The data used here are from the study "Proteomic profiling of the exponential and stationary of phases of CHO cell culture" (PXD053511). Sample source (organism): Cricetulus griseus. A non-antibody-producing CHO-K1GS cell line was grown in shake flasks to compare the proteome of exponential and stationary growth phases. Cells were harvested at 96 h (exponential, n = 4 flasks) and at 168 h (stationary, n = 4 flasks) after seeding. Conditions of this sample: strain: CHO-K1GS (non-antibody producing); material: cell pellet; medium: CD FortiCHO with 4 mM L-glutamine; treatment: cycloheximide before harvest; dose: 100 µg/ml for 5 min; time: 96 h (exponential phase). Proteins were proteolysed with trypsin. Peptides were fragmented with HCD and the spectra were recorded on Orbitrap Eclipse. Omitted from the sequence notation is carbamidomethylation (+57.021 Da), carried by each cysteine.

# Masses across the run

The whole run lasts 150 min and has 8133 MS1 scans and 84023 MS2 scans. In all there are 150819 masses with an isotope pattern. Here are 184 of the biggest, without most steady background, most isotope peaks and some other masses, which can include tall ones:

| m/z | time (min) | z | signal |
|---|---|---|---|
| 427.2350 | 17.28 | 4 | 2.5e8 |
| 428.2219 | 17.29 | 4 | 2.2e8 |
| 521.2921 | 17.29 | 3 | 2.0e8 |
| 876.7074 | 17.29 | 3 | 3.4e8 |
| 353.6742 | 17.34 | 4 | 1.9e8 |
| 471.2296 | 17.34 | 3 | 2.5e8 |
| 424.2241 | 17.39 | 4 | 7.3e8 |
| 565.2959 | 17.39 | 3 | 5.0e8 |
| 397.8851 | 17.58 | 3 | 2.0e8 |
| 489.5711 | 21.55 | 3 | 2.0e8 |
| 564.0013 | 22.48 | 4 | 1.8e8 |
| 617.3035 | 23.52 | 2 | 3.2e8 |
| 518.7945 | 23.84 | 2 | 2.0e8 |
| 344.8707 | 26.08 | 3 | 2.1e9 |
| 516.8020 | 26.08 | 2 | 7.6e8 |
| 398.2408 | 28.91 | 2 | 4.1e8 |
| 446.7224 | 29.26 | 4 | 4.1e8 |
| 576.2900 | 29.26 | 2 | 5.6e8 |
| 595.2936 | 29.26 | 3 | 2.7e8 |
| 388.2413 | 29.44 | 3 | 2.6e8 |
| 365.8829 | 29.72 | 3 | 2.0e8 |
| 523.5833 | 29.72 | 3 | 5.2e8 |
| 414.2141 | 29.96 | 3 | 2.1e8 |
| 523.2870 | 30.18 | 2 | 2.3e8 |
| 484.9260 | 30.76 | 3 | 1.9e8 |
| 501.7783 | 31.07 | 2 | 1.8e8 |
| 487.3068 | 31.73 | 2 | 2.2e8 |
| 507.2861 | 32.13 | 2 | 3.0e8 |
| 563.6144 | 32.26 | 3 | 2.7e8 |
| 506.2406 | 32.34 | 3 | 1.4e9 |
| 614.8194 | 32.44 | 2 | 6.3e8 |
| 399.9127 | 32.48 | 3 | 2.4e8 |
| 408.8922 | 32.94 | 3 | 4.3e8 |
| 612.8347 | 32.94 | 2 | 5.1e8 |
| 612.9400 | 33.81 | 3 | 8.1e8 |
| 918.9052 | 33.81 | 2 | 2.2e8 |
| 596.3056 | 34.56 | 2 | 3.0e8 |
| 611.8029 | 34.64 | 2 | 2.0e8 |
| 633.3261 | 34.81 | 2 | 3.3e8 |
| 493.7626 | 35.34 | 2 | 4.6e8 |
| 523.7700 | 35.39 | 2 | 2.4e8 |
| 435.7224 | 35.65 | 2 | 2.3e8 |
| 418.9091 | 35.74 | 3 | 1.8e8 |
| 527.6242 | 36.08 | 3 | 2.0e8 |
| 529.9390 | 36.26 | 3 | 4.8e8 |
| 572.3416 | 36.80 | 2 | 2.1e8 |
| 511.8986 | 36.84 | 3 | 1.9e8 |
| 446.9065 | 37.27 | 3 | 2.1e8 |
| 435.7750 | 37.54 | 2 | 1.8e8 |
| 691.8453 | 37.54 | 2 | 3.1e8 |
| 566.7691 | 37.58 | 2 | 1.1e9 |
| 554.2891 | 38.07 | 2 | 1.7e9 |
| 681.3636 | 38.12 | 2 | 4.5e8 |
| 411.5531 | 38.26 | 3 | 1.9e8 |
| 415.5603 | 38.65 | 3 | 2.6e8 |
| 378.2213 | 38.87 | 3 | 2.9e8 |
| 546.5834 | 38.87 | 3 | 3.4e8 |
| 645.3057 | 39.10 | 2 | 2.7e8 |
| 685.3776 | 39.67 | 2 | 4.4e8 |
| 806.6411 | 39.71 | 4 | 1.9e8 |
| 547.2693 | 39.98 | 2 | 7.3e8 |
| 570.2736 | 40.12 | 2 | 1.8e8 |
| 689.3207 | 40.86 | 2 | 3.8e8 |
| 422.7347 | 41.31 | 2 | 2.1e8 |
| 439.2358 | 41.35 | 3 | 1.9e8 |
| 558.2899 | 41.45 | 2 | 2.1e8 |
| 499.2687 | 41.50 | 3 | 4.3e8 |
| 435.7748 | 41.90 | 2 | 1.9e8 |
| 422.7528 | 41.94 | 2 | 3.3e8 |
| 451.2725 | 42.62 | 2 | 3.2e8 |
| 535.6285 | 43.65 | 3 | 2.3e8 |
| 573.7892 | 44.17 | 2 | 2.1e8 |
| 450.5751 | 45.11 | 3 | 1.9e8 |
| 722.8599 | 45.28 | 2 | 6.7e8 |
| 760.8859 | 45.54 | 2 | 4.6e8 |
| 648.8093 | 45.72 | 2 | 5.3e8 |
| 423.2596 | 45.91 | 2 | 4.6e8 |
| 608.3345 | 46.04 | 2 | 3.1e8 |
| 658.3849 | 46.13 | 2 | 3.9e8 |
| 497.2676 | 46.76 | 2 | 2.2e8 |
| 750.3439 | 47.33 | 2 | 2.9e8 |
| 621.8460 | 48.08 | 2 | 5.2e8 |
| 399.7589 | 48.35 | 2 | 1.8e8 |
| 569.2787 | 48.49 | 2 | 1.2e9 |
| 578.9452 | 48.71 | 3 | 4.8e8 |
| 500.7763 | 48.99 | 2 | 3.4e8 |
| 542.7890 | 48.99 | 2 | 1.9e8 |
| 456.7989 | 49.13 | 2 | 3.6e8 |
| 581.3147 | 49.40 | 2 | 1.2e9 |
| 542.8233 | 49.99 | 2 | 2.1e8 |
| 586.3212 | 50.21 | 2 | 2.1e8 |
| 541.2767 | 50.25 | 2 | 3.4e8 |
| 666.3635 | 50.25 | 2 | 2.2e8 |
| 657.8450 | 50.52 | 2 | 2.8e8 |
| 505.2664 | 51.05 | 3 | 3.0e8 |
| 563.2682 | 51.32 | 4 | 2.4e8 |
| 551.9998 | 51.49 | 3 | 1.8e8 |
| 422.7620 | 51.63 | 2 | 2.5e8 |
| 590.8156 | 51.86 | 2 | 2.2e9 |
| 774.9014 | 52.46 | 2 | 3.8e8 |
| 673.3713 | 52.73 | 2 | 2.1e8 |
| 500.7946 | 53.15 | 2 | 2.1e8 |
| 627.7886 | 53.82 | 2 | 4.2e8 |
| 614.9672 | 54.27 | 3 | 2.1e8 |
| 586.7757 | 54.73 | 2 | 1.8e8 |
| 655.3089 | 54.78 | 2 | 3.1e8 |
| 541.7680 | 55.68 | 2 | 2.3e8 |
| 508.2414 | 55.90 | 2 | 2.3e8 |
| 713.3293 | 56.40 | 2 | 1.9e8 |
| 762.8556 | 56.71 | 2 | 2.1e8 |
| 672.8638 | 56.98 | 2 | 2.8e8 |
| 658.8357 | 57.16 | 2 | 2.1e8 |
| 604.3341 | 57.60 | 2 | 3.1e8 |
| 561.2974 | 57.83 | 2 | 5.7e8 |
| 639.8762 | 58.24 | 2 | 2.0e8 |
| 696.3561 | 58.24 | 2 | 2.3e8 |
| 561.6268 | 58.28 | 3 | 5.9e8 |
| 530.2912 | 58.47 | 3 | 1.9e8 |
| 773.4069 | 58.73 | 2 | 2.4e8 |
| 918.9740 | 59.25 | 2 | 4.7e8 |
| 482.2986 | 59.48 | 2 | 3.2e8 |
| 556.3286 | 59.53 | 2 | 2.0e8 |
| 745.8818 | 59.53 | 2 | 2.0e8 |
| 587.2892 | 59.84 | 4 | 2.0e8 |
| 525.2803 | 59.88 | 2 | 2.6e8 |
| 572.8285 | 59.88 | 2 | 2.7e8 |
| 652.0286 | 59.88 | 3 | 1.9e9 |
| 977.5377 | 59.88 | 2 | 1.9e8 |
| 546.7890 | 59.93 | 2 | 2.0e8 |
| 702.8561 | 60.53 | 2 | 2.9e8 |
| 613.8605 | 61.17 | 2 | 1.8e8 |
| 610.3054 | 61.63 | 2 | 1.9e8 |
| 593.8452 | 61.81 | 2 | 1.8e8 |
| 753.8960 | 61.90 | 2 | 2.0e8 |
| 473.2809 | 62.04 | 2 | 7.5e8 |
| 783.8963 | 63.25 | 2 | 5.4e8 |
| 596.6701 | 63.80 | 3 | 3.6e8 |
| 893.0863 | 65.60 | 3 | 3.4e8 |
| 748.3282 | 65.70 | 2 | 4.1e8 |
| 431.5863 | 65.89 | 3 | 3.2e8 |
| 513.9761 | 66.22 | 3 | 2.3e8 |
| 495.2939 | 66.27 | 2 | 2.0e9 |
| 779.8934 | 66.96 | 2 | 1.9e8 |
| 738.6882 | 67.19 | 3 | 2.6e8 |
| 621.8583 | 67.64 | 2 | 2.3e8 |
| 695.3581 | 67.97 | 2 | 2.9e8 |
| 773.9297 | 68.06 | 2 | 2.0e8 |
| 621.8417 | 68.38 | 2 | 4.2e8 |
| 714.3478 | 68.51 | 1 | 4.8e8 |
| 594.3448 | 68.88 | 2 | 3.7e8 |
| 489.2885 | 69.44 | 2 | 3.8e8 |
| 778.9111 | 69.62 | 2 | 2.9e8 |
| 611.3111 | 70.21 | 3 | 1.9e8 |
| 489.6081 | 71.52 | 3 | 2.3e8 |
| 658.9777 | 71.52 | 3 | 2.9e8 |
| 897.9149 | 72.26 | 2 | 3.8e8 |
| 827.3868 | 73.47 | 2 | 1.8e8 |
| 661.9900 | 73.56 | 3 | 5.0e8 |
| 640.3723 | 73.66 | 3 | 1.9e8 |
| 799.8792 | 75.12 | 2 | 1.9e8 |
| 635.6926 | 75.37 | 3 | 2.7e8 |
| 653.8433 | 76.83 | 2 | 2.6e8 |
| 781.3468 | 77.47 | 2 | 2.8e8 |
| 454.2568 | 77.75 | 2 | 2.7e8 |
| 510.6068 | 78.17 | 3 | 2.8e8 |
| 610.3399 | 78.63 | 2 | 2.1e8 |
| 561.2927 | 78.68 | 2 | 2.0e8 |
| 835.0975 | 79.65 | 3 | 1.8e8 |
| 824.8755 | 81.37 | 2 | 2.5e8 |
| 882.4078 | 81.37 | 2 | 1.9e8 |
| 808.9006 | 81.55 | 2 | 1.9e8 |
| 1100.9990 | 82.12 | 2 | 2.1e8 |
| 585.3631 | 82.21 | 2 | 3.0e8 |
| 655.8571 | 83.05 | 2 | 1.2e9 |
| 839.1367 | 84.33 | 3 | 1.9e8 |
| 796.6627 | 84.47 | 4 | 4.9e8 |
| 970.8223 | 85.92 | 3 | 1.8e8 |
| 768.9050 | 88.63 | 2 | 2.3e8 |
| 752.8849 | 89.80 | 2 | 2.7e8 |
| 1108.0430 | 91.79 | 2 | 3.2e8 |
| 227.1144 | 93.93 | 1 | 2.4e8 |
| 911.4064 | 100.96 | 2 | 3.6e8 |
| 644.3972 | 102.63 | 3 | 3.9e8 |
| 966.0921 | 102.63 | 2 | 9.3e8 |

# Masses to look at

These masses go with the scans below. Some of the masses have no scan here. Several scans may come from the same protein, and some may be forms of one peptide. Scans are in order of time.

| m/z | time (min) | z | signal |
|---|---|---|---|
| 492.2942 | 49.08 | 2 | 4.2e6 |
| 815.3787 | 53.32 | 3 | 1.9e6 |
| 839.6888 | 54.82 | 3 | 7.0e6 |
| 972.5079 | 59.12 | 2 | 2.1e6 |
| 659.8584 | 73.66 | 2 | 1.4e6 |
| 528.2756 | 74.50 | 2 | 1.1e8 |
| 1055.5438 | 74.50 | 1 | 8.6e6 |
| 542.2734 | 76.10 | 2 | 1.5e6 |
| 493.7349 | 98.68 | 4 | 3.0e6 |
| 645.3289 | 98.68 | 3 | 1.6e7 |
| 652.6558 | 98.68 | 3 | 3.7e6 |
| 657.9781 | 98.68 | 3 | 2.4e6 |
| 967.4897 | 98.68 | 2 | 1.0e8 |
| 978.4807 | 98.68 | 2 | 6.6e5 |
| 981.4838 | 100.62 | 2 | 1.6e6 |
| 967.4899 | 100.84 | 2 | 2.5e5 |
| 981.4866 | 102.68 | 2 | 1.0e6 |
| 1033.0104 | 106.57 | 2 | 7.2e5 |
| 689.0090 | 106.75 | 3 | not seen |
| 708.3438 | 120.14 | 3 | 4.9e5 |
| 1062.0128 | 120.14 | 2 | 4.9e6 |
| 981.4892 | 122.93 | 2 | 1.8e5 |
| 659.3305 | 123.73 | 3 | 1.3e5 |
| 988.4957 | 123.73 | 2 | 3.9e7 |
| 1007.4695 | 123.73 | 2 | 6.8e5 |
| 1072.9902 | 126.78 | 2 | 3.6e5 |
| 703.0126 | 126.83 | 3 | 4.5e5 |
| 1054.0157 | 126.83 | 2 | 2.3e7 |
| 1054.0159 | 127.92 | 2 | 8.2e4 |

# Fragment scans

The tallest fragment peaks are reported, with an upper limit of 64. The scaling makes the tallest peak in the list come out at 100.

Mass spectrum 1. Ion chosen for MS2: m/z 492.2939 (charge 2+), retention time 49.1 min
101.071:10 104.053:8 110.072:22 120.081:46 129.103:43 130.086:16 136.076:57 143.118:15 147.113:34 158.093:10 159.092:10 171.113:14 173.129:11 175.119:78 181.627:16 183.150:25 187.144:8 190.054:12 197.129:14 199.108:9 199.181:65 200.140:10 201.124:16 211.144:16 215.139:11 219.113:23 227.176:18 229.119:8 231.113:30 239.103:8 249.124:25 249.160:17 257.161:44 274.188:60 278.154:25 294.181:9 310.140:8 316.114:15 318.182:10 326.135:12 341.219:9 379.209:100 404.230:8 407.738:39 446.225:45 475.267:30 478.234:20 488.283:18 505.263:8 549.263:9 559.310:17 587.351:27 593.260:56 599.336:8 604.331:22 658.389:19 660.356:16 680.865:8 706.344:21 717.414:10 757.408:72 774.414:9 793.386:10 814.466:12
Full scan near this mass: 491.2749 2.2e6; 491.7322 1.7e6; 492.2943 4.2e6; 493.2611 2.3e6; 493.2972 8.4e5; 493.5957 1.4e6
Interpretation: IIPTLPSDK
Certainty: 90%
Protein: Twist-related protein 1 (Twist1, A0A8C2QFH9)
Identified fragments: 129.10: y(1)-H2O; 130.09: y(1)-NH3; 147.11: y(1); 199.18: a(2); 227.18: b(2); 379.21: y(7)^2; 446.23: y(4); 559.31: y(5); 660.36: y(6); 757.41: y(7)

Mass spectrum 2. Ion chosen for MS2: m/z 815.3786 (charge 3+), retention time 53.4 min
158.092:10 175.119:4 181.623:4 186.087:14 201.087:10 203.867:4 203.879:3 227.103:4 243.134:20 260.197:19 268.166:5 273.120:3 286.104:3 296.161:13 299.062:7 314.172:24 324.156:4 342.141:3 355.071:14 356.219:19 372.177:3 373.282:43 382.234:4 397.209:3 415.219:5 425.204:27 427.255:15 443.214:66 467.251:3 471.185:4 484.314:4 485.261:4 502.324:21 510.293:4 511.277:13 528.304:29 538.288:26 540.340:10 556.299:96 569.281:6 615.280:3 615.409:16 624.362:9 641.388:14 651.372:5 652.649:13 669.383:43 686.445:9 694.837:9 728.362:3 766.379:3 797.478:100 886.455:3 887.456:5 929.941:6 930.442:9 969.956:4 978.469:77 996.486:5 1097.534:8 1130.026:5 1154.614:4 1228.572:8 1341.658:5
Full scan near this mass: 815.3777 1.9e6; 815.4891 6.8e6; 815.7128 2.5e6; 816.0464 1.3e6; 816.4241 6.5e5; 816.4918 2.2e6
Interpretation: NASSEPPEYQLMTGEQIHQER
Certainty: 99%
Protein: Translation initiation factor IF-3, mitochondrial (Mtif3, A0A9J7FZ76)
Identified fragments: 158.09: a(2); 175.12: y(1); 186.09: b(2); 273.12: b(3); 342.14: b(4)-H2O; 471.19: b(5)-H2O; 569.28: y(4); 929.94: y(15)^2; 930.44: y(15)^2+i; 969.96: y(16)-NH3^2; 978.47: y(16)^2; 996.49: y(8); 1097.53: y(9); 1130.03: y(19)^2; 1228.57: y(10); 1341.66: y(11)

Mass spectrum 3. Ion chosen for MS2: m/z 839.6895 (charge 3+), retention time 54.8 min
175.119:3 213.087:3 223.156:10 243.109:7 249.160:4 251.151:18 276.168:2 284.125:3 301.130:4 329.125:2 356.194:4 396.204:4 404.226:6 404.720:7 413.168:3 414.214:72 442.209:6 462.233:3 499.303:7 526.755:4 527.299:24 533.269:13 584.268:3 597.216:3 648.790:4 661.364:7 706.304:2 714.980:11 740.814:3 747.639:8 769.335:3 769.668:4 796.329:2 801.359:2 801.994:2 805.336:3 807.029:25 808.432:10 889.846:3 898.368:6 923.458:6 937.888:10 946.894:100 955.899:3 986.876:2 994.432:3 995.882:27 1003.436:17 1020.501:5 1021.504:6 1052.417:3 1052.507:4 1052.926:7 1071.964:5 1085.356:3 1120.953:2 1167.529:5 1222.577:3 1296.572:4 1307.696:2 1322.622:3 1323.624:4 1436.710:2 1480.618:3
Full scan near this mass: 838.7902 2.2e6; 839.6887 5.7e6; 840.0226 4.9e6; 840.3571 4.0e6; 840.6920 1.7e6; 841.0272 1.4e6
Interpretation: unassigned

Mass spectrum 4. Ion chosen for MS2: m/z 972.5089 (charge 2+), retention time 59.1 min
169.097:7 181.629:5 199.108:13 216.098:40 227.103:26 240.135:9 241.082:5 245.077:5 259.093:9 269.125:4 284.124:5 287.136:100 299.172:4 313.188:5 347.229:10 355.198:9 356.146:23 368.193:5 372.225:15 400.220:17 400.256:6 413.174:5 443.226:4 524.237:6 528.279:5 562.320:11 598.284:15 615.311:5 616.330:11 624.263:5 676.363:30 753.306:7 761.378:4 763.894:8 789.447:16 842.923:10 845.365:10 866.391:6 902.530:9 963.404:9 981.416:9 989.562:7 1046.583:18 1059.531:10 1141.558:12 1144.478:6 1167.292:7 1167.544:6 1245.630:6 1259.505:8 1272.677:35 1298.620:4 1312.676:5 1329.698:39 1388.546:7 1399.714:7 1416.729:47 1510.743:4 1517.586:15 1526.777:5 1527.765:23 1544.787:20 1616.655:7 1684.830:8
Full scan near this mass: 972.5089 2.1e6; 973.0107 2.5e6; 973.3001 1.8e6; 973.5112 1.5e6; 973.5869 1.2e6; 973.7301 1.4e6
Interpretation: TNAIQSGPEGSLINSQSLK
Certainty: 99%
Protein: Volume-regulated anion channel subunit LRRC8C (Lrrc8c, A0A9J7GC59)
Identified fragments: 199.11: internal PE-CO; 216.10: b(2); 227.10: internal PE; 269.13: b(3)-H2O; 284.12: internal GPE; 287.14: b(3); 299.17: internal NAI; 313.19: internal AIQ; 347.23: y(3); 372.23: a(4); 400.22: b(4); 443.23: internal INSQ; 528.28: b(5); 562.32: y(5); 598.28: b(6)-NH3; 615.31: b(6); 676.36: y(6); 763.89: y(15)-H2O^2; 789.45: y(7); 902.53: y(8); 989.56: y(9); 1046.58: y(10); 1272.68: y(12); 1312.68: y(13)-NH3; 1329.70: y(13); 1399.71: y(14)-NH3; 1416.73: y(14); 1526.78: y(15)-H2O; 1527.77: y(15)-NH3; 1544.79: y(15)

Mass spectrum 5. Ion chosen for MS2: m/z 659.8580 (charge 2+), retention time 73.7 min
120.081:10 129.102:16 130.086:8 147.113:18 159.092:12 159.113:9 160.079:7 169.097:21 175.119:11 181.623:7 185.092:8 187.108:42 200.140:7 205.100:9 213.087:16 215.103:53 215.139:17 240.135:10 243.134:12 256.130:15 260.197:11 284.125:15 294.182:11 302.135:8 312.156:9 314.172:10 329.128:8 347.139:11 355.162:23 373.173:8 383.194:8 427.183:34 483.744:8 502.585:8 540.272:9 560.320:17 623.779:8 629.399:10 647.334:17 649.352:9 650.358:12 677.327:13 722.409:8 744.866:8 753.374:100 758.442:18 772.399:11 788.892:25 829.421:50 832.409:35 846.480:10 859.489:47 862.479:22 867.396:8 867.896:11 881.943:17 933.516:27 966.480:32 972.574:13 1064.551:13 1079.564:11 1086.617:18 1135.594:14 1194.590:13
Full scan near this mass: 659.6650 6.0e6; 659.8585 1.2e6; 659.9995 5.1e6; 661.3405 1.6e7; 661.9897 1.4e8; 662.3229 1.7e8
Interpretation: MTNLTELELVR
Certainty: 90%
Protein: Volume-regulated anion channel subunit LRRC8C (Lrrc8c, A0A9J7GC59)
Identified fragments: 175.12: y(1); 205.10: a(2); 329.13: b(3)-H2O; 347.14: b(3); 629.40: y(5); 758.44: y(6); 859.49: y(7); 972.57: y(8); 1086.62: y(9)
Probable second peptide in the scan: SPAMAGGLFAIER, 2+, precursor 660.35. Ions: 185.09: b(2); 256.13: b(3); 832.41: b(9); 862.48: y(8); 933.52: y(9); 1064.55: y(10); 1135.59: y(11)

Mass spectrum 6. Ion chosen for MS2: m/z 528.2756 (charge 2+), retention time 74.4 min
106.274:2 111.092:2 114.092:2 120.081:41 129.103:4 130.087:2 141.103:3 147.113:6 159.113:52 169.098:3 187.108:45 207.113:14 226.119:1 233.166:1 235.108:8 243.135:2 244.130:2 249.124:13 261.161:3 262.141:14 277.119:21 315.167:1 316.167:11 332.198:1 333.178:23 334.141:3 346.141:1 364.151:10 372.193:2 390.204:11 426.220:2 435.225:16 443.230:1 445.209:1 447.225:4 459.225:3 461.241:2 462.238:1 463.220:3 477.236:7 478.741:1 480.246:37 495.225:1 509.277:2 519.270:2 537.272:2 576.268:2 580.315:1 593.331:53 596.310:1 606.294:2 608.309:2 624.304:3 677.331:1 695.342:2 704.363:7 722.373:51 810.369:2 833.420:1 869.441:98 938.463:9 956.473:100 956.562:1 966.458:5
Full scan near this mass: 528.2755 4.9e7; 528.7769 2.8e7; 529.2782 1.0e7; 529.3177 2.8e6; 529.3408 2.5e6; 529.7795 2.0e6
Interpretation: VSFELFADK
Certainty: 99%
Protein: Peptidyl-prolyl cis-trans isomerase A (PPIA, P14851)
Identified fragments: 120.08: immonium F; 129.10: y(1)-H2O; 130.09: y(1)-NH3; 147.11: y(1); 159.11: a(2); 169.10: b(2)-H2O; 187.11: b(2); 207.11: internal SF-CO; 233.17: internal LF-CO; 235.11: internal SF; 243.14: internal EL; 244.13: y(2)-H2O; 249.12: internal FE-CO; 261.16: internal LF; 262.14: y(2); 277.12: internal FE; 315.17: y(3)-H2O; 316.17: b(3)-H2O; 332.20: internal LFA; 333.18: y(3); 334.14: internal FAD; 346.14: internal SFE-H2O; 364.15: internal SFE; 372.19: internal FEL-H2O; 390.20: internal FEL; 426.22: y(7)-H2O^2; 435.23: y(7)^2; 445.21: b(4)-H2O; 447.23: internal LFAD; 461.24: internal ELFA; 462.24: y(4)-H2O; 463.22: b(4); 477.24: internal SFEL; 478.74: y(8)^2; 480.25: y(4); 519.27: prec-H2O^2; 537.27: internal FELF; 593.33: y(5); 704.36: y(6)-H2O; 722.37: y(6); 869.44: y(7); 938.46: y(8)-H2O; 956.47: y(8)

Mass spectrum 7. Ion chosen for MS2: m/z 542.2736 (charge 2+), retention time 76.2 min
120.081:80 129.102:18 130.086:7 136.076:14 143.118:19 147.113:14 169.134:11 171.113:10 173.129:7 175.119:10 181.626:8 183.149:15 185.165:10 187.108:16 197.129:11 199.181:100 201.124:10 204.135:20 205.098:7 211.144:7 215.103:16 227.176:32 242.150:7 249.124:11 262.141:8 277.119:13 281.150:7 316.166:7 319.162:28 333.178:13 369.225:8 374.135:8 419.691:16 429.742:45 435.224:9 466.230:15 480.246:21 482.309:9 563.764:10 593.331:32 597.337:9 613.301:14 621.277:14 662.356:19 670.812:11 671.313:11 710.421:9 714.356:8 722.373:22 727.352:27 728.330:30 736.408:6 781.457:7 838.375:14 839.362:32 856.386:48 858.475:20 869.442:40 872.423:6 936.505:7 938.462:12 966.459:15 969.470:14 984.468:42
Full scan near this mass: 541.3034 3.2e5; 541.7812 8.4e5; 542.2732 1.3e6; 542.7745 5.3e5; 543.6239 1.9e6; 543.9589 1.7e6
Against scan 6, the neutral mass is about 28.00 Da heavier. Shared peaks include that scan's y(1), y(2), y(3), y(4), y(5), y(6), y(7) and y(7)^2. Moved by the same mass: that scan's b(2) to 215.10, y(8) to 984.47.
Interpretation: VS[+27.9949]FELFADK
Certainty: 90%
Protein: Peptidyl-prolyl cis-trans isomerase A (PPIA, P14851)
Identified fragments: 120.08: immonium F; 129.10: y(1)-H2O; 130.09: y(1)-NH3; 147.11: y(1); 187.11: a(2); 215.10: b(2); 262.14: y(2); 333.18: y(3); 435.22: y(7)^2; 480.25: y(4); 593.33: y(5); 722.37: y(6); 869.44: y(7); 966.46: y(8)-H2O; 984.47: y(8)

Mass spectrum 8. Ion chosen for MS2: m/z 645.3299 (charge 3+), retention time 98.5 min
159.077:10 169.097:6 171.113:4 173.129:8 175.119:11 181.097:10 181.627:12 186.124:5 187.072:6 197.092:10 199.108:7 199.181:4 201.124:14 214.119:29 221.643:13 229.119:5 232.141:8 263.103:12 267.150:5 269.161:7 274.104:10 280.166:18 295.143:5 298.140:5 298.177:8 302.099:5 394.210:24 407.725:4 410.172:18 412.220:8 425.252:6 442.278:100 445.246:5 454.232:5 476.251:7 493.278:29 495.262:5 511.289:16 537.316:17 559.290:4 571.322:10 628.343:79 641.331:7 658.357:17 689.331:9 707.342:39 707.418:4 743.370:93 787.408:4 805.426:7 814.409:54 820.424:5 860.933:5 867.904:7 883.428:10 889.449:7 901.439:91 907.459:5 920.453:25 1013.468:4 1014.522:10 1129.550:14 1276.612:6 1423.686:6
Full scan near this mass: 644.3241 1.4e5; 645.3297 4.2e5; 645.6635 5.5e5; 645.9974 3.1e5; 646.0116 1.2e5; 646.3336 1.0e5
Interpretation: VNPTVFFDISADGEPLGR
Certainty: 99%
Protein: Peptidyl-prolyl cis-trans isomerase A (PPIA, P14851)
Identified fragments: 159.08: internal SA; 171.11: internal LG; 173.13: internal TV-CO; 175.12: y(1); 181.10: internal PT-H2O; 186.12: a(2); 187.07: internal AD; 197.09: b(2)-NH3; 199.11: internal PT; 201.12: internal TV; 214.12: b(2); 221.64: y(4)^2; 229.12: internal DI; 232.14: y(2); 263.10: internal FD; 267.15: internal FF-CO; 274.10: internal SAD; 280.17: internal PTV-H2O; 295.14: internal FF; 298.18: internal PTV; 302.10: internal DGE; 394.21: b(4)-H2O; 410.17: internal FFD; 412.22: b(4); 425.25: y(4)-NH3; 442.28: y(4); 445.25: internal PTVF; 493.28: b(5)-H2O; 495.26: internal TVFF; 511.29: b(5); 571.32: y(5); 628.34: y(6); 641.33: b(6)-NH3; 658.36: b(6); 707.34: internal PTVFFD; 743.37: y(7); 787.41: b(7)-H2O; 805.43: b(7); 814.41: y(8); 860.93: y(16)^2; 883.43: y(9)-H2O; 901.44: y(9); 920.45: b(8); 1014.52: y(10); 1129.55: y(11); 1276.61: y(12); 1423.69: y(13)

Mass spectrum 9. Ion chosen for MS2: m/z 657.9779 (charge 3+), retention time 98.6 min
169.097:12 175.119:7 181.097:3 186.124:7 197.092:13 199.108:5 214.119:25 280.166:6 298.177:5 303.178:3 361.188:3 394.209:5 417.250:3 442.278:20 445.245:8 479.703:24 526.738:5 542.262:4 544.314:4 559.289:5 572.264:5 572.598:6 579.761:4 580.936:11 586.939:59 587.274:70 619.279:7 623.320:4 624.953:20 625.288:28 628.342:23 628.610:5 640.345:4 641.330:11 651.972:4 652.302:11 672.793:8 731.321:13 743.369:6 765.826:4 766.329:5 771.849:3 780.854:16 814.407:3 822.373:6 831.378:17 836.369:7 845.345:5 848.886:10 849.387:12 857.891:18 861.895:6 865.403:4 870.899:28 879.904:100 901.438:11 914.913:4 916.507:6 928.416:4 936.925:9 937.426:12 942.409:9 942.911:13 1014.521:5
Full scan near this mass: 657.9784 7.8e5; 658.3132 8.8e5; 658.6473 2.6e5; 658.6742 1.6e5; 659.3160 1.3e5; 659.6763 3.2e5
Against scan 8, this peptide measures about 37.94 Da heavier. The peaks in common include scan 8's b(2), y(1), y(4), y(6), y(7), y(8), y(9) and y(10). Shifted by that mass, divided by the ion's charge: that scan's y(16)^2 to 879.90.
Interpretation: VNPTVFFDISADGEPLGR with a calcium ion in place of two protons (+37.947 Da); the site is not settled
Certainty: 90%
Protein: Peptidyl-prolyl cis-trans isomerase A (PPIA, P14851)
Identified fragments: 175.12: y(1); 181.10: internal PT-H2O; 186.12: a(2); 197.09: b(2)-NH3; 199.11: internal PT; 214.12: b(2); 280.17: internal PTV-H2O; 298.18: internal PTV; 394.21: b(4)-H2O; 442.28: y(4); 445.25: internal PTVF; 586.94: y(16)^3; 587.27: y(16)^3+i; 624.95: y(17)^3; 625.29: y(17)^3+i; 628.34: y(6); 640.35: b(6)-H2O; 641.33: b(6)-NH3; 651.97: prec-H2O^3; 652.30: prec-NH3^3; 731.32: y(13)^2; 743.37: y(7); 771.85: y(14)-H2O^2; 780.85: y(14)^2; 814.41: y(8); 822.37: y(15)-H2O^2; 831.38: y(15)^2; 870.90: y(16)-H2O^2; 879.90: y(16)^2; 901.44: y(9); 928.42: y(17)-NH3^2; 936.93: y(17)^2; 937.43: y(17)^2+i; 1014.52: y(10)

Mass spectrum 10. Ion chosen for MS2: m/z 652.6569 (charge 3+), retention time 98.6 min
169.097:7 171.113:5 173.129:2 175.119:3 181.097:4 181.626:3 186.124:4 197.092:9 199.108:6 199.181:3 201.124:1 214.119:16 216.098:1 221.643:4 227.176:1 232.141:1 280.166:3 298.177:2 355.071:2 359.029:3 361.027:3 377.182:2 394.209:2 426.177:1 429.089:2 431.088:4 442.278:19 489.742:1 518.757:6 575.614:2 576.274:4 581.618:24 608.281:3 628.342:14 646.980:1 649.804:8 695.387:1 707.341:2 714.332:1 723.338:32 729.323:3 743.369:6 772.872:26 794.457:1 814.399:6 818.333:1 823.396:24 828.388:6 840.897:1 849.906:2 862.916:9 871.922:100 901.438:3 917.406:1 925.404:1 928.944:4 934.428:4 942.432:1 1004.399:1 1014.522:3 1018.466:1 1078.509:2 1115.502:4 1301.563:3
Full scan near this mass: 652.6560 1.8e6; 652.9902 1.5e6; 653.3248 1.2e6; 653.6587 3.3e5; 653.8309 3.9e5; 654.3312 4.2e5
Compared with scan 8, the neutral mass is about 21.98 Da heavier. The peaks in common include scan 8's y(2), y(4), y(4)^2, y(6), y(7), y(8), y(9) and y(10). Shifted by that mass, divided by the ion's charge: scan 8's b(8) to 942.43, y(16)^2 to 871.92.
Interpretation: VNPTVFFDISADGEPLGR with a sodium ion in place of a proton (+21.982 Da) (unlocalised)
Certainty: 90%
Protein: Peptidyl-prolyl cis-trans isomerase A (PPIA, P14851)
Identified fragments: 171.11: internal LG; 173.13: internal TV-CO; 175.12: y(1); 181.10: internal PT-H2O; 186.12: a(2); 197.09: b(2)-NH3; 199.11: internal PT; 201.12: internal TV; 214.12: b(2); 221.64: y(4)^2; 232.14: y(2); 280.17: internal PTV-H2O; 298.18: internal PTV; 394.21: b(4)-H2O; 442.28: y(4); 576.27: y(11)^2; 581.62: y(16)^3; 628.34: y(6); 646.98: prec-NH3^3; 649.80: y(12)^2; 714.33: y(13)-H2O^2; 723.34: y(13)^2; 729.32: internal PTVFFD[+21.9819]; 743.37: y(7); 772.87: y(14)^2; 814.40: y(8); 823.40: y(15)^2; 862.92: y(16)-H2O^2; 871.92: y(16)^2; 901.44: y(9); 925.40: b(8)-NH3; 928.94: y(17)^2; 942.43: b(8); 1014.52: y(10)

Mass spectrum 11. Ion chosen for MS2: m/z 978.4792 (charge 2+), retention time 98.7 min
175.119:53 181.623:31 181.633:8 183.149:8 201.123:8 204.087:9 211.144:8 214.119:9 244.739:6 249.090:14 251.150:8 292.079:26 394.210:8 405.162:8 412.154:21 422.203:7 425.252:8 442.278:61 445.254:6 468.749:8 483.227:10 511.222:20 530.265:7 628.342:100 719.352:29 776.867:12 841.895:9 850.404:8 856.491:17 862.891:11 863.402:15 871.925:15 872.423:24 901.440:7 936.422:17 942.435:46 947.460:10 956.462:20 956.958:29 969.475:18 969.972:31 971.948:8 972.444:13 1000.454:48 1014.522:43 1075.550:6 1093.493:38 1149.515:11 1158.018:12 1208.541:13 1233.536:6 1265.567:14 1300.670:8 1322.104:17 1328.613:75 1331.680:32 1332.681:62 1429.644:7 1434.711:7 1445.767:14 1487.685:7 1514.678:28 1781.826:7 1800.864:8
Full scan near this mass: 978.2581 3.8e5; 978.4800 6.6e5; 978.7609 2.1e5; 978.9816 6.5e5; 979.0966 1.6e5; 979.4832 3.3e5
Interpretation: VNPTVFFDISADGEPLGR, carrying a sodium ion in place of a proton (+21.982 Da) at an undetermined site
Certainty: 40%
Not ruled out: something else (confidence 60%)
Protein: Peptidyl-prolyl cis-trans isomerase A (PPIA, P14851), if the peptide is right
Identified fragments: 175.12: y(1); 183.15: internal PL-CO; 201.12: internal TV; 211.14: internal PL; 214.12: b(2); 394.21: b(4)-H2O; 425.25: y(4)-NH3; 442.28: y(4); 628.34: y(6); 863.40: y(16)-NH3^2; 871.93: y(16)^2; 872.42: y(16)^2+i; 901.44: y(9); 942.44: b(8); 969.48: prec-H2O^2; 969.97: prec-NH3^2; 1014.52: y(10); 1328.61: b(12); 1514.68: b(14); 1781.83: b(17)

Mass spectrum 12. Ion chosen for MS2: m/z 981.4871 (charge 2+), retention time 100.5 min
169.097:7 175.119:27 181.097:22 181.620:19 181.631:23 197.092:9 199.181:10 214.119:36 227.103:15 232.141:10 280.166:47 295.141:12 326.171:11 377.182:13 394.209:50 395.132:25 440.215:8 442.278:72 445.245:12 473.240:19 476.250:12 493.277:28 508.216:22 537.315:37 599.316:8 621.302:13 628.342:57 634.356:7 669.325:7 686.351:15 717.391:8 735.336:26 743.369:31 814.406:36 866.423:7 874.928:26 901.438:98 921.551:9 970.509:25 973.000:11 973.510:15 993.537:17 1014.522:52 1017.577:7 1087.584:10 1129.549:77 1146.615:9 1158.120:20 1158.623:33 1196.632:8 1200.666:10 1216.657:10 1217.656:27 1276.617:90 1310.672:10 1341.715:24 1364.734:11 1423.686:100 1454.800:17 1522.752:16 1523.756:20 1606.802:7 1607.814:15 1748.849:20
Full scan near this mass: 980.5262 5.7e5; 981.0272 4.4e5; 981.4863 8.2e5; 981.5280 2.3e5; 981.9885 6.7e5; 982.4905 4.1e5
Compared with scan 8, the neutral mass is about 27.99 Da heavier. Shared peaks include that scan's y(6), y(7), y(8), y(9), y(10), y(11), y(12) and y(13). Shifted by that mass, divided by the ion's charge: that scan's b(4) to 440.22, b(6) to 686.35, y(16)^2 to 874.93.
Interpretation: VNPT[+27.9949]VFFDISADGEPLGR
Certainty: 90%
Protein: Peptidyl-prolyl cis-trans isomerase A (PPIA, P14851)
Identified fragments: 175.12: y(1); 197.09: b(2)-NH3; 214.12: b(2); 227.10: internal PT[+27.9949]; 232.14: y(2); 326.17: internal PT[+27.9949]V; 440.22: b(4); 442.28: y(4); 473.24: internal PT[+27.9949]VF; 628.34: y(6); 669.33: b(6)-NH3; 686.35: b(6); 735.34: internal PT[+27.9949]VFFD; 743.37: y(7); 814.41: y(8); 866.42: y(16)-NH3^2; 874.93: y(16)^2; 901.44: y(9); 1014.52: y(10); 1129.55: y(11); 1276.62: y(12); 1423.69: y(13); 1522.75: y(14); 1523.76: y(14)+i; 1748.85: y(16)

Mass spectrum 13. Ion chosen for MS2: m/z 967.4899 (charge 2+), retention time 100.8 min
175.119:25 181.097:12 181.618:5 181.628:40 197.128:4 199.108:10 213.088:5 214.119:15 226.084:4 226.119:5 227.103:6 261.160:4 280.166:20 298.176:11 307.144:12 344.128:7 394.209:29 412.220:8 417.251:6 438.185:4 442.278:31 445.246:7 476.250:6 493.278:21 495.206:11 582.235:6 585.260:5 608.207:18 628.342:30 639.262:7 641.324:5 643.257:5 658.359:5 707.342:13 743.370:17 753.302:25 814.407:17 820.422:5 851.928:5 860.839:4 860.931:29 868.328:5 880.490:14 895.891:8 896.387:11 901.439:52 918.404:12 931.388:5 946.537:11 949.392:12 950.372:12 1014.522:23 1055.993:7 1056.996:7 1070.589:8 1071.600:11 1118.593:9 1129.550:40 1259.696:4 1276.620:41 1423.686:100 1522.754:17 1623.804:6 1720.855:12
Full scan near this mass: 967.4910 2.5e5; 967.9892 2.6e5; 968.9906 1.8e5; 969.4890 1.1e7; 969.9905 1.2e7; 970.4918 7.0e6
The same neutral mass as scan 8, in a different charge state, but 2 min later. Recurring here: scan 8's y(7), y(8), y(9), y(10), y(11), y(12), y(13) and y(16)^2.
Interpretation: VNPTVFFDISADGEPLGR
Certainty: 99%
Protein: Peptidyl-prolyl cis-trans isomerase A (PPIA, P14851)
Identified fragments: 175.12: y(1); 181.10: internal PT-H2O; 199.11: internal PT; 214.12: b(2); 227.10: internal EP; 280.17: internal PTV-H2O; 298.18: internal PTV; 394.21: b(4)-H2O; 412.22: b(4); 442.28: y(4); 445.25: internal PTVF; 493.28: b(5)-H2O; 628.34: y(6); 641.32: b(6)-NH3; 658.36: b(6); 707.34: internal PTVFFD; 743.37: y(7); 814.41: y(8); 851.93: y(16)-H2O^2; 860.93: y(16)^2; 901.44: y(9); 1014.52: y(10); 1129.55: y(11); 1276.62: y(12); 1423.69: y(13); 1522.75: y(14); 1623.80: y(15); 1720.86: y(16)

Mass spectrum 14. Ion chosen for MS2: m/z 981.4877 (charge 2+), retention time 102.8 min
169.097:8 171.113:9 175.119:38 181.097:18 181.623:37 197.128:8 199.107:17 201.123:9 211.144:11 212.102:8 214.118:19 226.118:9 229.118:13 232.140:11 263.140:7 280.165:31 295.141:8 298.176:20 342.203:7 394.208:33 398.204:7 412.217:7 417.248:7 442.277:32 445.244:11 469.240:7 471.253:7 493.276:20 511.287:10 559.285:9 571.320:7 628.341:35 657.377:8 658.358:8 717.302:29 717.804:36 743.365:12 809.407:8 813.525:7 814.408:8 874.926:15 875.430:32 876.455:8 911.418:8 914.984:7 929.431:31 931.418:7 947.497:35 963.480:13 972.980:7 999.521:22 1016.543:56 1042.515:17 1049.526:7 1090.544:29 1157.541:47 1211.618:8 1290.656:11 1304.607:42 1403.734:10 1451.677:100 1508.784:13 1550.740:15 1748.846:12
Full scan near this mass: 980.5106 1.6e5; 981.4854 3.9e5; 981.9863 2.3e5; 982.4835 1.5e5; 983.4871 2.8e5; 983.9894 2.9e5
The same precursor as scan 12, but 2 min later. A modification may sit on another residue here, which would move the fragments between the two sites. Recurring here: scan 12's y(1), y(2), y(4), y(6), y(7), y(8), y(16) and y(16)^2.
Interpretation: VNPTVFFDIS[+27.9949]ADGEPLGR
Certainty: 90%
Protein: Peptidyl-prolyl cis-trans isomerase A (PPIA, P14851)
Identified fragments: 171.11: internal LG; 175.12: y(1); 181.10: internal PT-H2O; 199.11: internal PT; 201.12: internal TV; 211.14: internal PL; 212.10: internal NP; 214.12: b(2); 229.12: internal DI; 232.14: y(2); 280.17: internal PTV-H2O; 295.14: internal FF; 298.18: internal PTV; 394.21: b(4)-H2O; 412.22: b(4); 442.28: y(4); 445.24: internal PTVF; 493.28: b(5)-H2O; 511.29: b(5); 571.32: y(5); 628.34: y(6); 658.36: b(6); 743.37: y(7); 814.41: y(8); 874.93: y(16)^2; 911.42: y(9)-H2O; 929.43: y(9); 1042.52: y(10); 1157.54: y(11); 1304.61: y(12); 1451.68: y(13); 1550.74: y(14); 1748.85: y(16)

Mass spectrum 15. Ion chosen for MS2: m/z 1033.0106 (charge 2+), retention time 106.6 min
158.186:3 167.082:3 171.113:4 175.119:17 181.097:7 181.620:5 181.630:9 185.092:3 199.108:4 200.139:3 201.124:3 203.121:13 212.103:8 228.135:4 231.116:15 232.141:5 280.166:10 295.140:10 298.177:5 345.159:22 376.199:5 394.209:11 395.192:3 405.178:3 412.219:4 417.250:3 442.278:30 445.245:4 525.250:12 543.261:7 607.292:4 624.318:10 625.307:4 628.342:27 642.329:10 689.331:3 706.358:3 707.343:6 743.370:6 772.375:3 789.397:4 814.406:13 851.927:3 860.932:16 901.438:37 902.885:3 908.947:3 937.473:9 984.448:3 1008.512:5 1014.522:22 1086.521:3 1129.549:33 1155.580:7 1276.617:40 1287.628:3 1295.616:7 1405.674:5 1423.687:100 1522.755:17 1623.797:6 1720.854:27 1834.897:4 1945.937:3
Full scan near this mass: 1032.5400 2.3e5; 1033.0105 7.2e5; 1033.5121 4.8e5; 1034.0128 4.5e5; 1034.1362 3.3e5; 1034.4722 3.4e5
Compared with scan 8, the neutral mass is about 131.04 Da heavier. Recurring here: scan 8's y(7), y(8), y(9), y(10), y(11), y(12), y(13) and y(16)^2. Moved by the same mass: that scan's b(2) to 345.16 (b(3) here), b(4) to 543.26 (b(5) here), b(5) to 642.33 (b(6) here), b(6) to 789.40 (b(7) here).
Interpretation: MVNPTVFFDISADGEPLGR
Certainty: 99%
Protein: Peptidyl-prolyl cis-trans isomerase A (PPIA, P14851)
Identified fragments: 171.11: internal LG; 175.12: y(1); 181.10: internal PT-H2O; 199.11: internal PT; 201.12: internal TV; 203.12: a(2); 212.10: internal NP; 231.12: b(2); 232.14: y(2); 280.17: internal PTV-H2O; 298.18: internal PTV; 345.16: b(3); 412.22: internal VNPT; 442.28: y(4); 445.25: internal PTVF; 525.25: b(5)-H2O; 543.26: b(5); 624.32: b(6)-H2O; 625.31: b(6)-NH3; 628.34: y(6); 642.33: b(6); 707.34: internal PTVFFD; 743.37: y(7); 772.38: b(7)-NH3; 789.40: b(7); 814.41: y(8); 851.93: y(16)-H2O^2; 860.93: y(16)^2; 901.44: y(9); 908.95: y(17)-H2O^2; 1014.52: y(10); 1129.55: y(11); 1276.62: y(12); 1405.67: y(13)-H2O; 1423.69: y(13); 1522.76: y(14); 1623.80: y(15); 1720.85: y(16); 1834.90: y(17)

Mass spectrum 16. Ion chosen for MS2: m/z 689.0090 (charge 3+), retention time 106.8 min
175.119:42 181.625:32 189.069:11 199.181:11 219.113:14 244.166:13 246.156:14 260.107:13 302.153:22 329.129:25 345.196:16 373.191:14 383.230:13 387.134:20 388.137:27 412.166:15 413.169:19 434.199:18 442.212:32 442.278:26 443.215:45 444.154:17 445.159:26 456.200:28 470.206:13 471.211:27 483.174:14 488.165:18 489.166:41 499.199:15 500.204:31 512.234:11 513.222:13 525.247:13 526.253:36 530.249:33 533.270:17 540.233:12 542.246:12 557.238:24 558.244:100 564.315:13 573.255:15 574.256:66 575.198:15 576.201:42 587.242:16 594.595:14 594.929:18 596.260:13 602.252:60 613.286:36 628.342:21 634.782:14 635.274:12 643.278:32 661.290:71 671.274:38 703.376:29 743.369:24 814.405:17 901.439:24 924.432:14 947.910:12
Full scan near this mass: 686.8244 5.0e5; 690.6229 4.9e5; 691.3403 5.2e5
Same neutral mass as scan 15, at another charge and at about the same time. The peaks in common include that scan's y(1), y(4), y(6), y(7), y(8) and y(9).
Interpretation: MVNPTVFFDISADGEPLGR
Certainty: 90%
Protein: Peptidyl-prolyl cis-trans isomerase A (PPIA, P14851)
Identified fragments: 175.12: y(1); 442.21: b(4); 442.28: y(4); 525.25: b(5)-H2O; 628.34: y(6); 743.37: y(7); 814.41: y(8); 901.44: y(9)

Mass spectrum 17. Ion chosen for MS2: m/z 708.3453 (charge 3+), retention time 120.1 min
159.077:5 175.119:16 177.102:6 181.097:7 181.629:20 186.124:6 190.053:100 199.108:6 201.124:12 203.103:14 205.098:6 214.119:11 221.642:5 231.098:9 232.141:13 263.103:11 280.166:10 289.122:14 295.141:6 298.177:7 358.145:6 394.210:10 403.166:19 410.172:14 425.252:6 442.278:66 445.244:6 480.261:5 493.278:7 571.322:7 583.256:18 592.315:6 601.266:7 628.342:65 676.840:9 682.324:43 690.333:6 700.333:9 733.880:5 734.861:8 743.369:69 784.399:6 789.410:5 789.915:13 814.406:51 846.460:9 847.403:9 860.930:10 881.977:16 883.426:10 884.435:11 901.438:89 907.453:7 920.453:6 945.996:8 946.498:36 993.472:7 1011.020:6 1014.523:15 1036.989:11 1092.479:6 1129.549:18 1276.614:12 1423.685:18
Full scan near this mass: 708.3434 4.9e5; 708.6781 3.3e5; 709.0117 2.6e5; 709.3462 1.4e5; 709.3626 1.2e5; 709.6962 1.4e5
Against scan 15, the neutral mass is about 58.01 Da heavier. Recurring here: scan 15's y(7), y(8), y(9), y(10), y(11), y(12), y(13) and y(16)^2. Moved by the same mass: scan 15's b(2) to 289.12, b(3) to 403.17, b(5) to 601.27, b(6) to 700.33, b(7) to 847.40.
Interpretation: [+42.0106]-M[+15.9949]VNPTVFFDISADGEPLGR
Certainty: 99%
Protein: Peptidyl-prolyl cis-trans isomerase A (PPIA, P14851)
Identified fragments: 159.08: internal SA; 175.12: y(1); 181.10: internal PT-H2O; 186.12: internal VN-CO; 190.05: b(1); 199.11: internal PT; 201.12: internal TV; 214.12: internal VN; 221.64: y(4)^2; 232.14: y(2); 263.10: internal FD; 280.17: internal PTV-H2O; 289.12: b(2); 298.18: internal PTV; 394.21: internal VFF; 403.17: b(3); 410.17: internal FFD; 425.25: y(4)-NH3; 442.28: y(4); 445.24: internal PTVF; 571.32: y(5); 583.26: b(5)-H2O; 592.32: internal PTVFF; 601.27: b(5); 628.34: y(6); 682.32: b(6)-H2O; 700.33: b(6); 743.37: y(7); 814.41: y(8); 847.40: b(7); 860.93: y(16)^2; 883.43: y(9)-H2O; 884.44: y(9)-H2O+i; 901.44: y(9); 1014.52: y(10); 1092.48: b(9)-NH3; 1129.55: y(11); 1276.61: y(12); 1423.69: y(13)

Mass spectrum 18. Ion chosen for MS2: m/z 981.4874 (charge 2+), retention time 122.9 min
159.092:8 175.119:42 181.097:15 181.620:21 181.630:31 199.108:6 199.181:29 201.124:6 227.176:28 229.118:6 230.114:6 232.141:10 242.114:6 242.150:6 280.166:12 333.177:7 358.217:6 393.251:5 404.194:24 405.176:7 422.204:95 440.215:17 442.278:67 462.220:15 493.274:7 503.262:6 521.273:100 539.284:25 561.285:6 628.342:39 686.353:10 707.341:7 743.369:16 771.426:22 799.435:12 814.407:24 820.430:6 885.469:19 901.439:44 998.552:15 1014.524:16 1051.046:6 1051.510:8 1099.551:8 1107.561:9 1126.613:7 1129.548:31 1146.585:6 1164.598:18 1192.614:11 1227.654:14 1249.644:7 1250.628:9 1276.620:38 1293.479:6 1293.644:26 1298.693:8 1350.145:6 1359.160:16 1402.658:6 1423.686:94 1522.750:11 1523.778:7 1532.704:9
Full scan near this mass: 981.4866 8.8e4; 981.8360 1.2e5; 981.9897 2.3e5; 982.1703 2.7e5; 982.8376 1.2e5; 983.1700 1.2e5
The same precursor as scan 12, but 22 min later. A modification may sit on another residue here, which would move the fragments between the two sites. Shared peaks include scan 12's y(7), y(8), y(9), y(10), y(11), y(12), y(13) and y(14).
Interpretation: [+27.9949]-VNPTVFFDISADGEPLGR
Certainty: 90%
Protein: Peptidyl-prolyl cis-trans isomerase A (PPIA, P14851)
Identified fragments: 175.12: y(1); 181.10: internal PT-H2O; 199.11: internal PT; 201.12: internal TV; 229.12: internal DI; 232.14: y(2); 242.11: b(2); 422.20: b(4)-H2O; 440.22: b(4); 442.28: y(4); 521.27: b(5)-H2O; 539.28: b(5); 628.34: y(6); 686.35: b(6); 707.34: internal PTVFFD; 743.37: y(7); 814.41: y(8); 901.44: y(9); 1014.52: y(10); 1129.55: y(11); 1276.62: y(12); 1423.69: y(13); 1522.75: y(14)

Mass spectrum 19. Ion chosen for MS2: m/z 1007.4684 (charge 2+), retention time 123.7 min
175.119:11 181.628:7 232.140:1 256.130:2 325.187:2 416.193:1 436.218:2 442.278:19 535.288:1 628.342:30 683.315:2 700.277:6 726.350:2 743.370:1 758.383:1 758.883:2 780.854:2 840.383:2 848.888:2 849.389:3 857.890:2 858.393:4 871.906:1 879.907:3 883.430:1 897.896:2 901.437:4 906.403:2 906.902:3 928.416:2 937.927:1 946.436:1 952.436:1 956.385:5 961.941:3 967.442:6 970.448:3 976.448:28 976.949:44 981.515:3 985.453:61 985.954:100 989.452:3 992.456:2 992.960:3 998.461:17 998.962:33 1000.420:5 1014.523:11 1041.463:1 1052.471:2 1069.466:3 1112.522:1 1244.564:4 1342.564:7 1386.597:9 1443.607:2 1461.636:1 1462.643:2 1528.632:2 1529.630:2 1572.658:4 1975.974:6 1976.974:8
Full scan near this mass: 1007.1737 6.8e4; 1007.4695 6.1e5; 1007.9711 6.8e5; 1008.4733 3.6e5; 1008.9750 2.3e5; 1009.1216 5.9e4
Relative to scan 8, this peptide measures about 79.95 Da heavier. Shared peaks include that scan's y(1), y(2), y(4), y(6), y(7), y(9) and y(10). Shifted by that mass: scan 8's b(8) to 1000.42.
Interpretation: VNPT[+79.9663]VFFDISADGEPLGR
Certainty: 65%
Not ruled out: something else (confidence 35%)
Protein: Peptidyl-prolyl cis-trans isomerase A (PPIA, P14851), if the peptide is right
Identified fragments: 175.12: y(1); 232.14: y(2); 442.28: y(4); 628.34: y(6); 743.37: y(7); 883.43: y(9)-H2O; 901.44: y(9); 998.46: prec-H2O^2; 998.96: prec-NH3^2; 1000.42: b(8); 1014.52: y(10); 1112.52: y(11)-NH3; 1386.60: b(12); 1572.66: b(14)

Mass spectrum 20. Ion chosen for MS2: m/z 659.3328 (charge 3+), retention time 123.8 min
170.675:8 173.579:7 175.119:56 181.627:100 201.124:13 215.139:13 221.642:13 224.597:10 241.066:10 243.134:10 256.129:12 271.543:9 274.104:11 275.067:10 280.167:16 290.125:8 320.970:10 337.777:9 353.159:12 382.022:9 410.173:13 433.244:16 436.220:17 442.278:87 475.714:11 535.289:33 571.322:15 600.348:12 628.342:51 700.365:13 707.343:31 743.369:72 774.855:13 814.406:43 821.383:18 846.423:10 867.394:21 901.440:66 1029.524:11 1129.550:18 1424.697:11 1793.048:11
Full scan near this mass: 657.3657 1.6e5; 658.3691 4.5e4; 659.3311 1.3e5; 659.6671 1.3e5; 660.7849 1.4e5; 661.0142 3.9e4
Compared with scan 8, the neutral mass is about 42.01 Da heavier. Recurring here: scan 8's y(4), y(4)^2, y(5), y(6), y(7), y(8), y(9) and y(11). Shifted by that mass: that scan's b(2) to 256.13, b(6) to 700.37.
Interpretation: [+42.0106]-VNPTVFFDISADGEPLGR
Certainty: 99%
Protein: Peptidyl-prolyl cis-trans isomerase A (PPIA, P14851)
Identified fragments: 175.12: y(1); 201.12: internal TV; 221.64: y(4)^2; 256.13: b(2); 274.10: internal SAD; 410.17: internal FFD; 436.22: b(4)-H2O; 442.28: y(4); 535.29: b(5)-H2O; 571.32: y(5); 628.34: y(6); 700.37: b(6); 707.34: internal PTVFFD; 743.37: y(7); 814.41: y(8); 901.44: y(9); 1129.55: y(11)

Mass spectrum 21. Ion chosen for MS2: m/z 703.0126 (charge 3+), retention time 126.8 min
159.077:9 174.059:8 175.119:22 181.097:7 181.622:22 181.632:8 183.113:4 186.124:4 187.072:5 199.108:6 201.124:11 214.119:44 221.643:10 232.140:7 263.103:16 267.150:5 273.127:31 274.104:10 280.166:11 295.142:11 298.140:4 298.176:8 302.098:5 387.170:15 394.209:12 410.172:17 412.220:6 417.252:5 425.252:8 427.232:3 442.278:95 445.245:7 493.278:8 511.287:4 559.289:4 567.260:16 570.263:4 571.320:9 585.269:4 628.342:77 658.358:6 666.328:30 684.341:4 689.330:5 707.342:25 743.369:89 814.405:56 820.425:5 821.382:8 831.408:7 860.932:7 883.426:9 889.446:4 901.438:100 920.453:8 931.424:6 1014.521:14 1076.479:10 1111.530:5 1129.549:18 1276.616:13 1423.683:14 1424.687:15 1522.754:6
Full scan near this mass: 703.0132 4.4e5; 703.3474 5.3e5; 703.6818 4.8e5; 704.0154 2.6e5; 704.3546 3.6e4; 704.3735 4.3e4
Against scan 17, the neutral mass is about 16.00 Da lighter. Shared peaks include that scan's y(7), y(8), y(9), y(10), y(11), y(12), y(13) and y(16)^2. Shifted by that mass: that scan's b(1) to 174.06, b(2) to 273.13, b(3) to 387.17, b(5) to 585.27, b(6) to 684.34.
Interpretation: [+42.0106]-MVNPTVFFDISADGEPLGR
Certainty: 99%
Protein: Peptidyl-prolyl cis-trans isomerase A (PPIA, P14851)
Identified fragments: 159.08: internal SA; 174.06: b(1); 175.12: y(1); 181.10: internal PT-H2O; 183.11: internal TV-H2O; 186.12: internal VN-CO; 187.07: internal AD; 199.11: internal PT; 201.12: internal TV; 214.12: internal VN; 221.64: y(4)^2; 232.14: y(2); 263.10: internal FD; 267.15: internal FF-CO; 273.13: b(2); 274.10: internal SAD; 280.17: internal PTV-H2O; 295.14: internal FF; 298.18: internal PTV; 302.10: internal DGE; 387.17: b(3); 410.17: internal FFD; 412.22: internal VNPT; 425.25: y(4)-NH3; 442.28: y(4); 445.25: internal PTVF; 567.26: b(5)-H2O; 571.32: y(5); 585.27: b(5); 628.34: y(6); 666.33: b(6)-H2O; 684.34: b(6); 707.34: internal PTVFFD; 743.37: y(7); 814.41: y(8); 831.41: b(7); 860.93: y(16)^2; 883.43: y(9)-H2O; 901.44: y(9); 1014.52: y(10); 1076.48: b(9)-NH3; 1111.53: y(11)-H2O; 1129.55: y(11); 1276.62: y(12); 1423.68: y(13); 1424.69: y(13)+i; 1522.75: y(14)

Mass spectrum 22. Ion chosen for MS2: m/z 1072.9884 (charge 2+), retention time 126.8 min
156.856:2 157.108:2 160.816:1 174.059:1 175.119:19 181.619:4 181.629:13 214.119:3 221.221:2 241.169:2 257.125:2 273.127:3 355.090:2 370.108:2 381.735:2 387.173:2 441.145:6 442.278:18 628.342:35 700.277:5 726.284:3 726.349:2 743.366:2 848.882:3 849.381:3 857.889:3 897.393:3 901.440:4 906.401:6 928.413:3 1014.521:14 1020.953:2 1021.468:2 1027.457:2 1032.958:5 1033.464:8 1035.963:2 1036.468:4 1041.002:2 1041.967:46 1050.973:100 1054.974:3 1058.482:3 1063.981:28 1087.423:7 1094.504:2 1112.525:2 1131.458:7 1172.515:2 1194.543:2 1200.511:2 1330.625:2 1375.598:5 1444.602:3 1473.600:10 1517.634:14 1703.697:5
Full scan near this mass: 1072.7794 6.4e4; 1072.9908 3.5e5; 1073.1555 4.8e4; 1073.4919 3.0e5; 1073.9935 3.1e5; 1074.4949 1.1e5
Interpretation: MVNPT[+79.9663]VFFDISADGEPLGR
Certainty: 35%
Not ruled out: something else (confidence 65%)
Protein: Peptidyl-prolyl cis-trans isomerase A (PPIA, P14851), if the peptide is right
Identified fragments: 157.11: y(1)-H2O; 175.12: y(1); 442.28: y(4); 628.34: y(6); 743.37: y(7); 901.44: y(9); 1014.52: y(10); 1063.98: prec-H2O^2; 1112.53: y(11)-NH3; 1131.46: b(9); 1517.63: b(13); 1703.70: b(15)

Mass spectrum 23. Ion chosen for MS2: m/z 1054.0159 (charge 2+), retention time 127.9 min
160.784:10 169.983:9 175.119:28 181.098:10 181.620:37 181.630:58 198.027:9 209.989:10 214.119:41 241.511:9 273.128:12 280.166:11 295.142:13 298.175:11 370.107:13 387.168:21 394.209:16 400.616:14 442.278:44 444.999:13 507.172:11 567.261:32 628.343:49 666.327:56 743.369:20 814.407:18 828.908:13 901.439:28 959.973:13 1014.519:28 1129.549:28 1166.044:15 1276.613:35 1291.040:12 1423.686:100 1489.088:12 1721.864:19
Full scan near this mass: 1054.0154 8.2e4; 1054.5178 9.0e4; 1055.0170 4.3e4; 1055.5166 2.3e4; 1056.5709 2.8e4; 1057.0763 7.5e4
Same neutral mass as scan 21, at another charge. Shared peaks include scan 21's y(6), y(7), y(8), y(9), y(10), y(11), y(12) and y(13).
Interpretation: [+42.0106]-MVNPTVFFDISADGEPLGR
Certainty: 99%
Protein: Peptidyl-prolyl cis-trans isomerase A (PPIA, P14851)
Identified fragments: 175.12: y(1); 214.12: internal VN; 273.13: b(2); 280.17: internal PTV-H2O; 295.14: internal FF; 298.18: internal PTV; 387.17: b(3); 442.28: y(4); 567.26: b(5)-H2O; 628.34: y(6); 666.33: b(6)-H2O; 743.37: y(7); 814.41: y(8); 901.44: y(9); 1014.52: y(10); 1129.55: y(11); 1276.61: y(12); 1423.69: y(13)

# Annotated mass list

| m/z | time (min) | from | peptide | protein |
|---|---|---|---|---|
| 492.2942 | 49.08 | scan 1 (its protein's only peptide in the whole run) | IIPTLPSDK | Twist1 (rests on one peptide) |
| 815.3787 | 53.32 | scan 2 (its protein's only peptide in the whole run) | NASSEPPEYQLMTGEQIHQER | Mtif3 (rests on one peptide) |
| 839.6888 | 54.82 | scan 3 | not assigned | - |
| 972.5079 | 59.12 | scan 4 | TNAIQSGPEGSLINSQSLK | Lrrc8c |
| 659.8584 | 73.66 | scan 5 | MTNLTELELVR | Lrrc8c |
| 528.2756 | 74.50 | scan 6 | VSFELFADK | PPIA |
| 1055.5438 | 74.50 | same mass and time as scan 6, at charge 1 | VSFELFADK | PPIA |
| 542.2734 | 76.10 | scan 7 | VS[+27.9949]FELFADK | PPIA |
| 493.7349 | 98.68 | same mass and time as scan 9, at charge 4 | VNPTVFFDISADGEPLGR + a calcium ion in place of two protons (+37.947 Da) (site open) | PPIA |
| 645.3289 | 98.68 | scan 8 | VNPTVFFDISADGEPLGR | PPIA |
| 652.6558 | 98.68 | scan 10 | VNPTVFFDISADGEPLGR + a sodium ion in place of a proton (+21.982 Da) (site open) | PPIA |
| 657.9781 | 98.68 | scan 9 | VNPTVFFDISADGEPLGR + a calcium ion in place of two protons (+37.947 Da) (site open) | PPIA |
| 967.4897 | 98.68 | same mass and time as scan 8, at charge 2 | VNPTVFFDISADGEPLGR | PPIA |
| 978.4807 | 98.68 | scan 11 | VNPTVFFDISADGEPLGR plus a sodium ion in place of a proton (+21.982 Da), site not determined (only a guess) | PPIA, if the peptide is right |
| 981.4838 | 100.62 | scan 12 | VNPT[+27.9949]VFFDISADGEPLGR | PPIA |
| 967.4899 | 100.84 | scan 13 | VNPTVFFDISADGEPLGR | PPIA |
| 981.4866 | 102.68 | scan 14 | VNPTVFFDIS[+27.9949]ADGEPLGR | PPIA |
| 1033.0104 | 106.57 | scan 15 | MVNPTVFFDISADGEPLGR | PPIA |
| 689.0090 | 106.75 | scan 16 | MVNPTVFFDISADGEPLGR | PPIA |
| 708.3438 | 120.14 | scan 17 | [+42.0106]-M[+15.9949]VNPTVFFDISADGEPLGR | PPIA |
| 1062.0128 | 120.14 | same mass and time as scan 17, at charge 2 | [+42.0106]-M[+15.9949]VNPTVFFDISADGEPLGR | PPIA |
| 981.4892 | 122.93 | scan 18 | [+27.9949]-VNPTVFFDISADGEPLGR | PPIA |
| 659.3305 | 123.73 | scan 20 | [+42.0106]-VNPTVFFDISADGEPLGR | PPIA |
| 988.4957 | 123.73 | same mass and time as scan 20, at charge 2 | [+42.0106]-VNPTVFFDISADGEPLGR | PPIA |
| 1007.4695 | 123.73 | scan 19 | VNPT[+79.9663]VFFDISADGEPLGR (uncertain) | PPIA, if the peptide is right |
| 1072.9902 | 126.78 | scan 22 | MVNPT[+79.9663]VFFDISADGEPLGR (only a guess) | PPIA, if the peptide is right |
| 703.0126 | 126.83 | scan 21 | [+42.0106]-MVNPTVFFDISADGEPLGR | PPIA |
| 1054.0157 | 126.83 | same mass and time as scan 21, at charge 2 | [+42.0106]-MVNPTVFFDISADGEPLGR | PPIA |
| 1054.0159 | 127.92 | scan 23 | [+42.0106]-MVNPTVFFDISADGEPLGR | PPIA |

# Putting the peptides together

- Scans 4 and 5: 2 peptides of Volume-regulated anion channel subunit LRRC8C (Lrrc8c, A0A9J7GC59). These scans cover residues 219-237 and 611-621 of its 826 residues.
- Scans 6, 7, 8, 9, 10, 12, 13, 14, 15, 16, 17, 18, 20, 21 and 23: 3 peptides of Peptidyl-prolyl cis-trans isomerase A (PPIA, P14851). These scans cover residues 1-28 of its 164 residues. Scans 11, 19 and 22 may belong here too.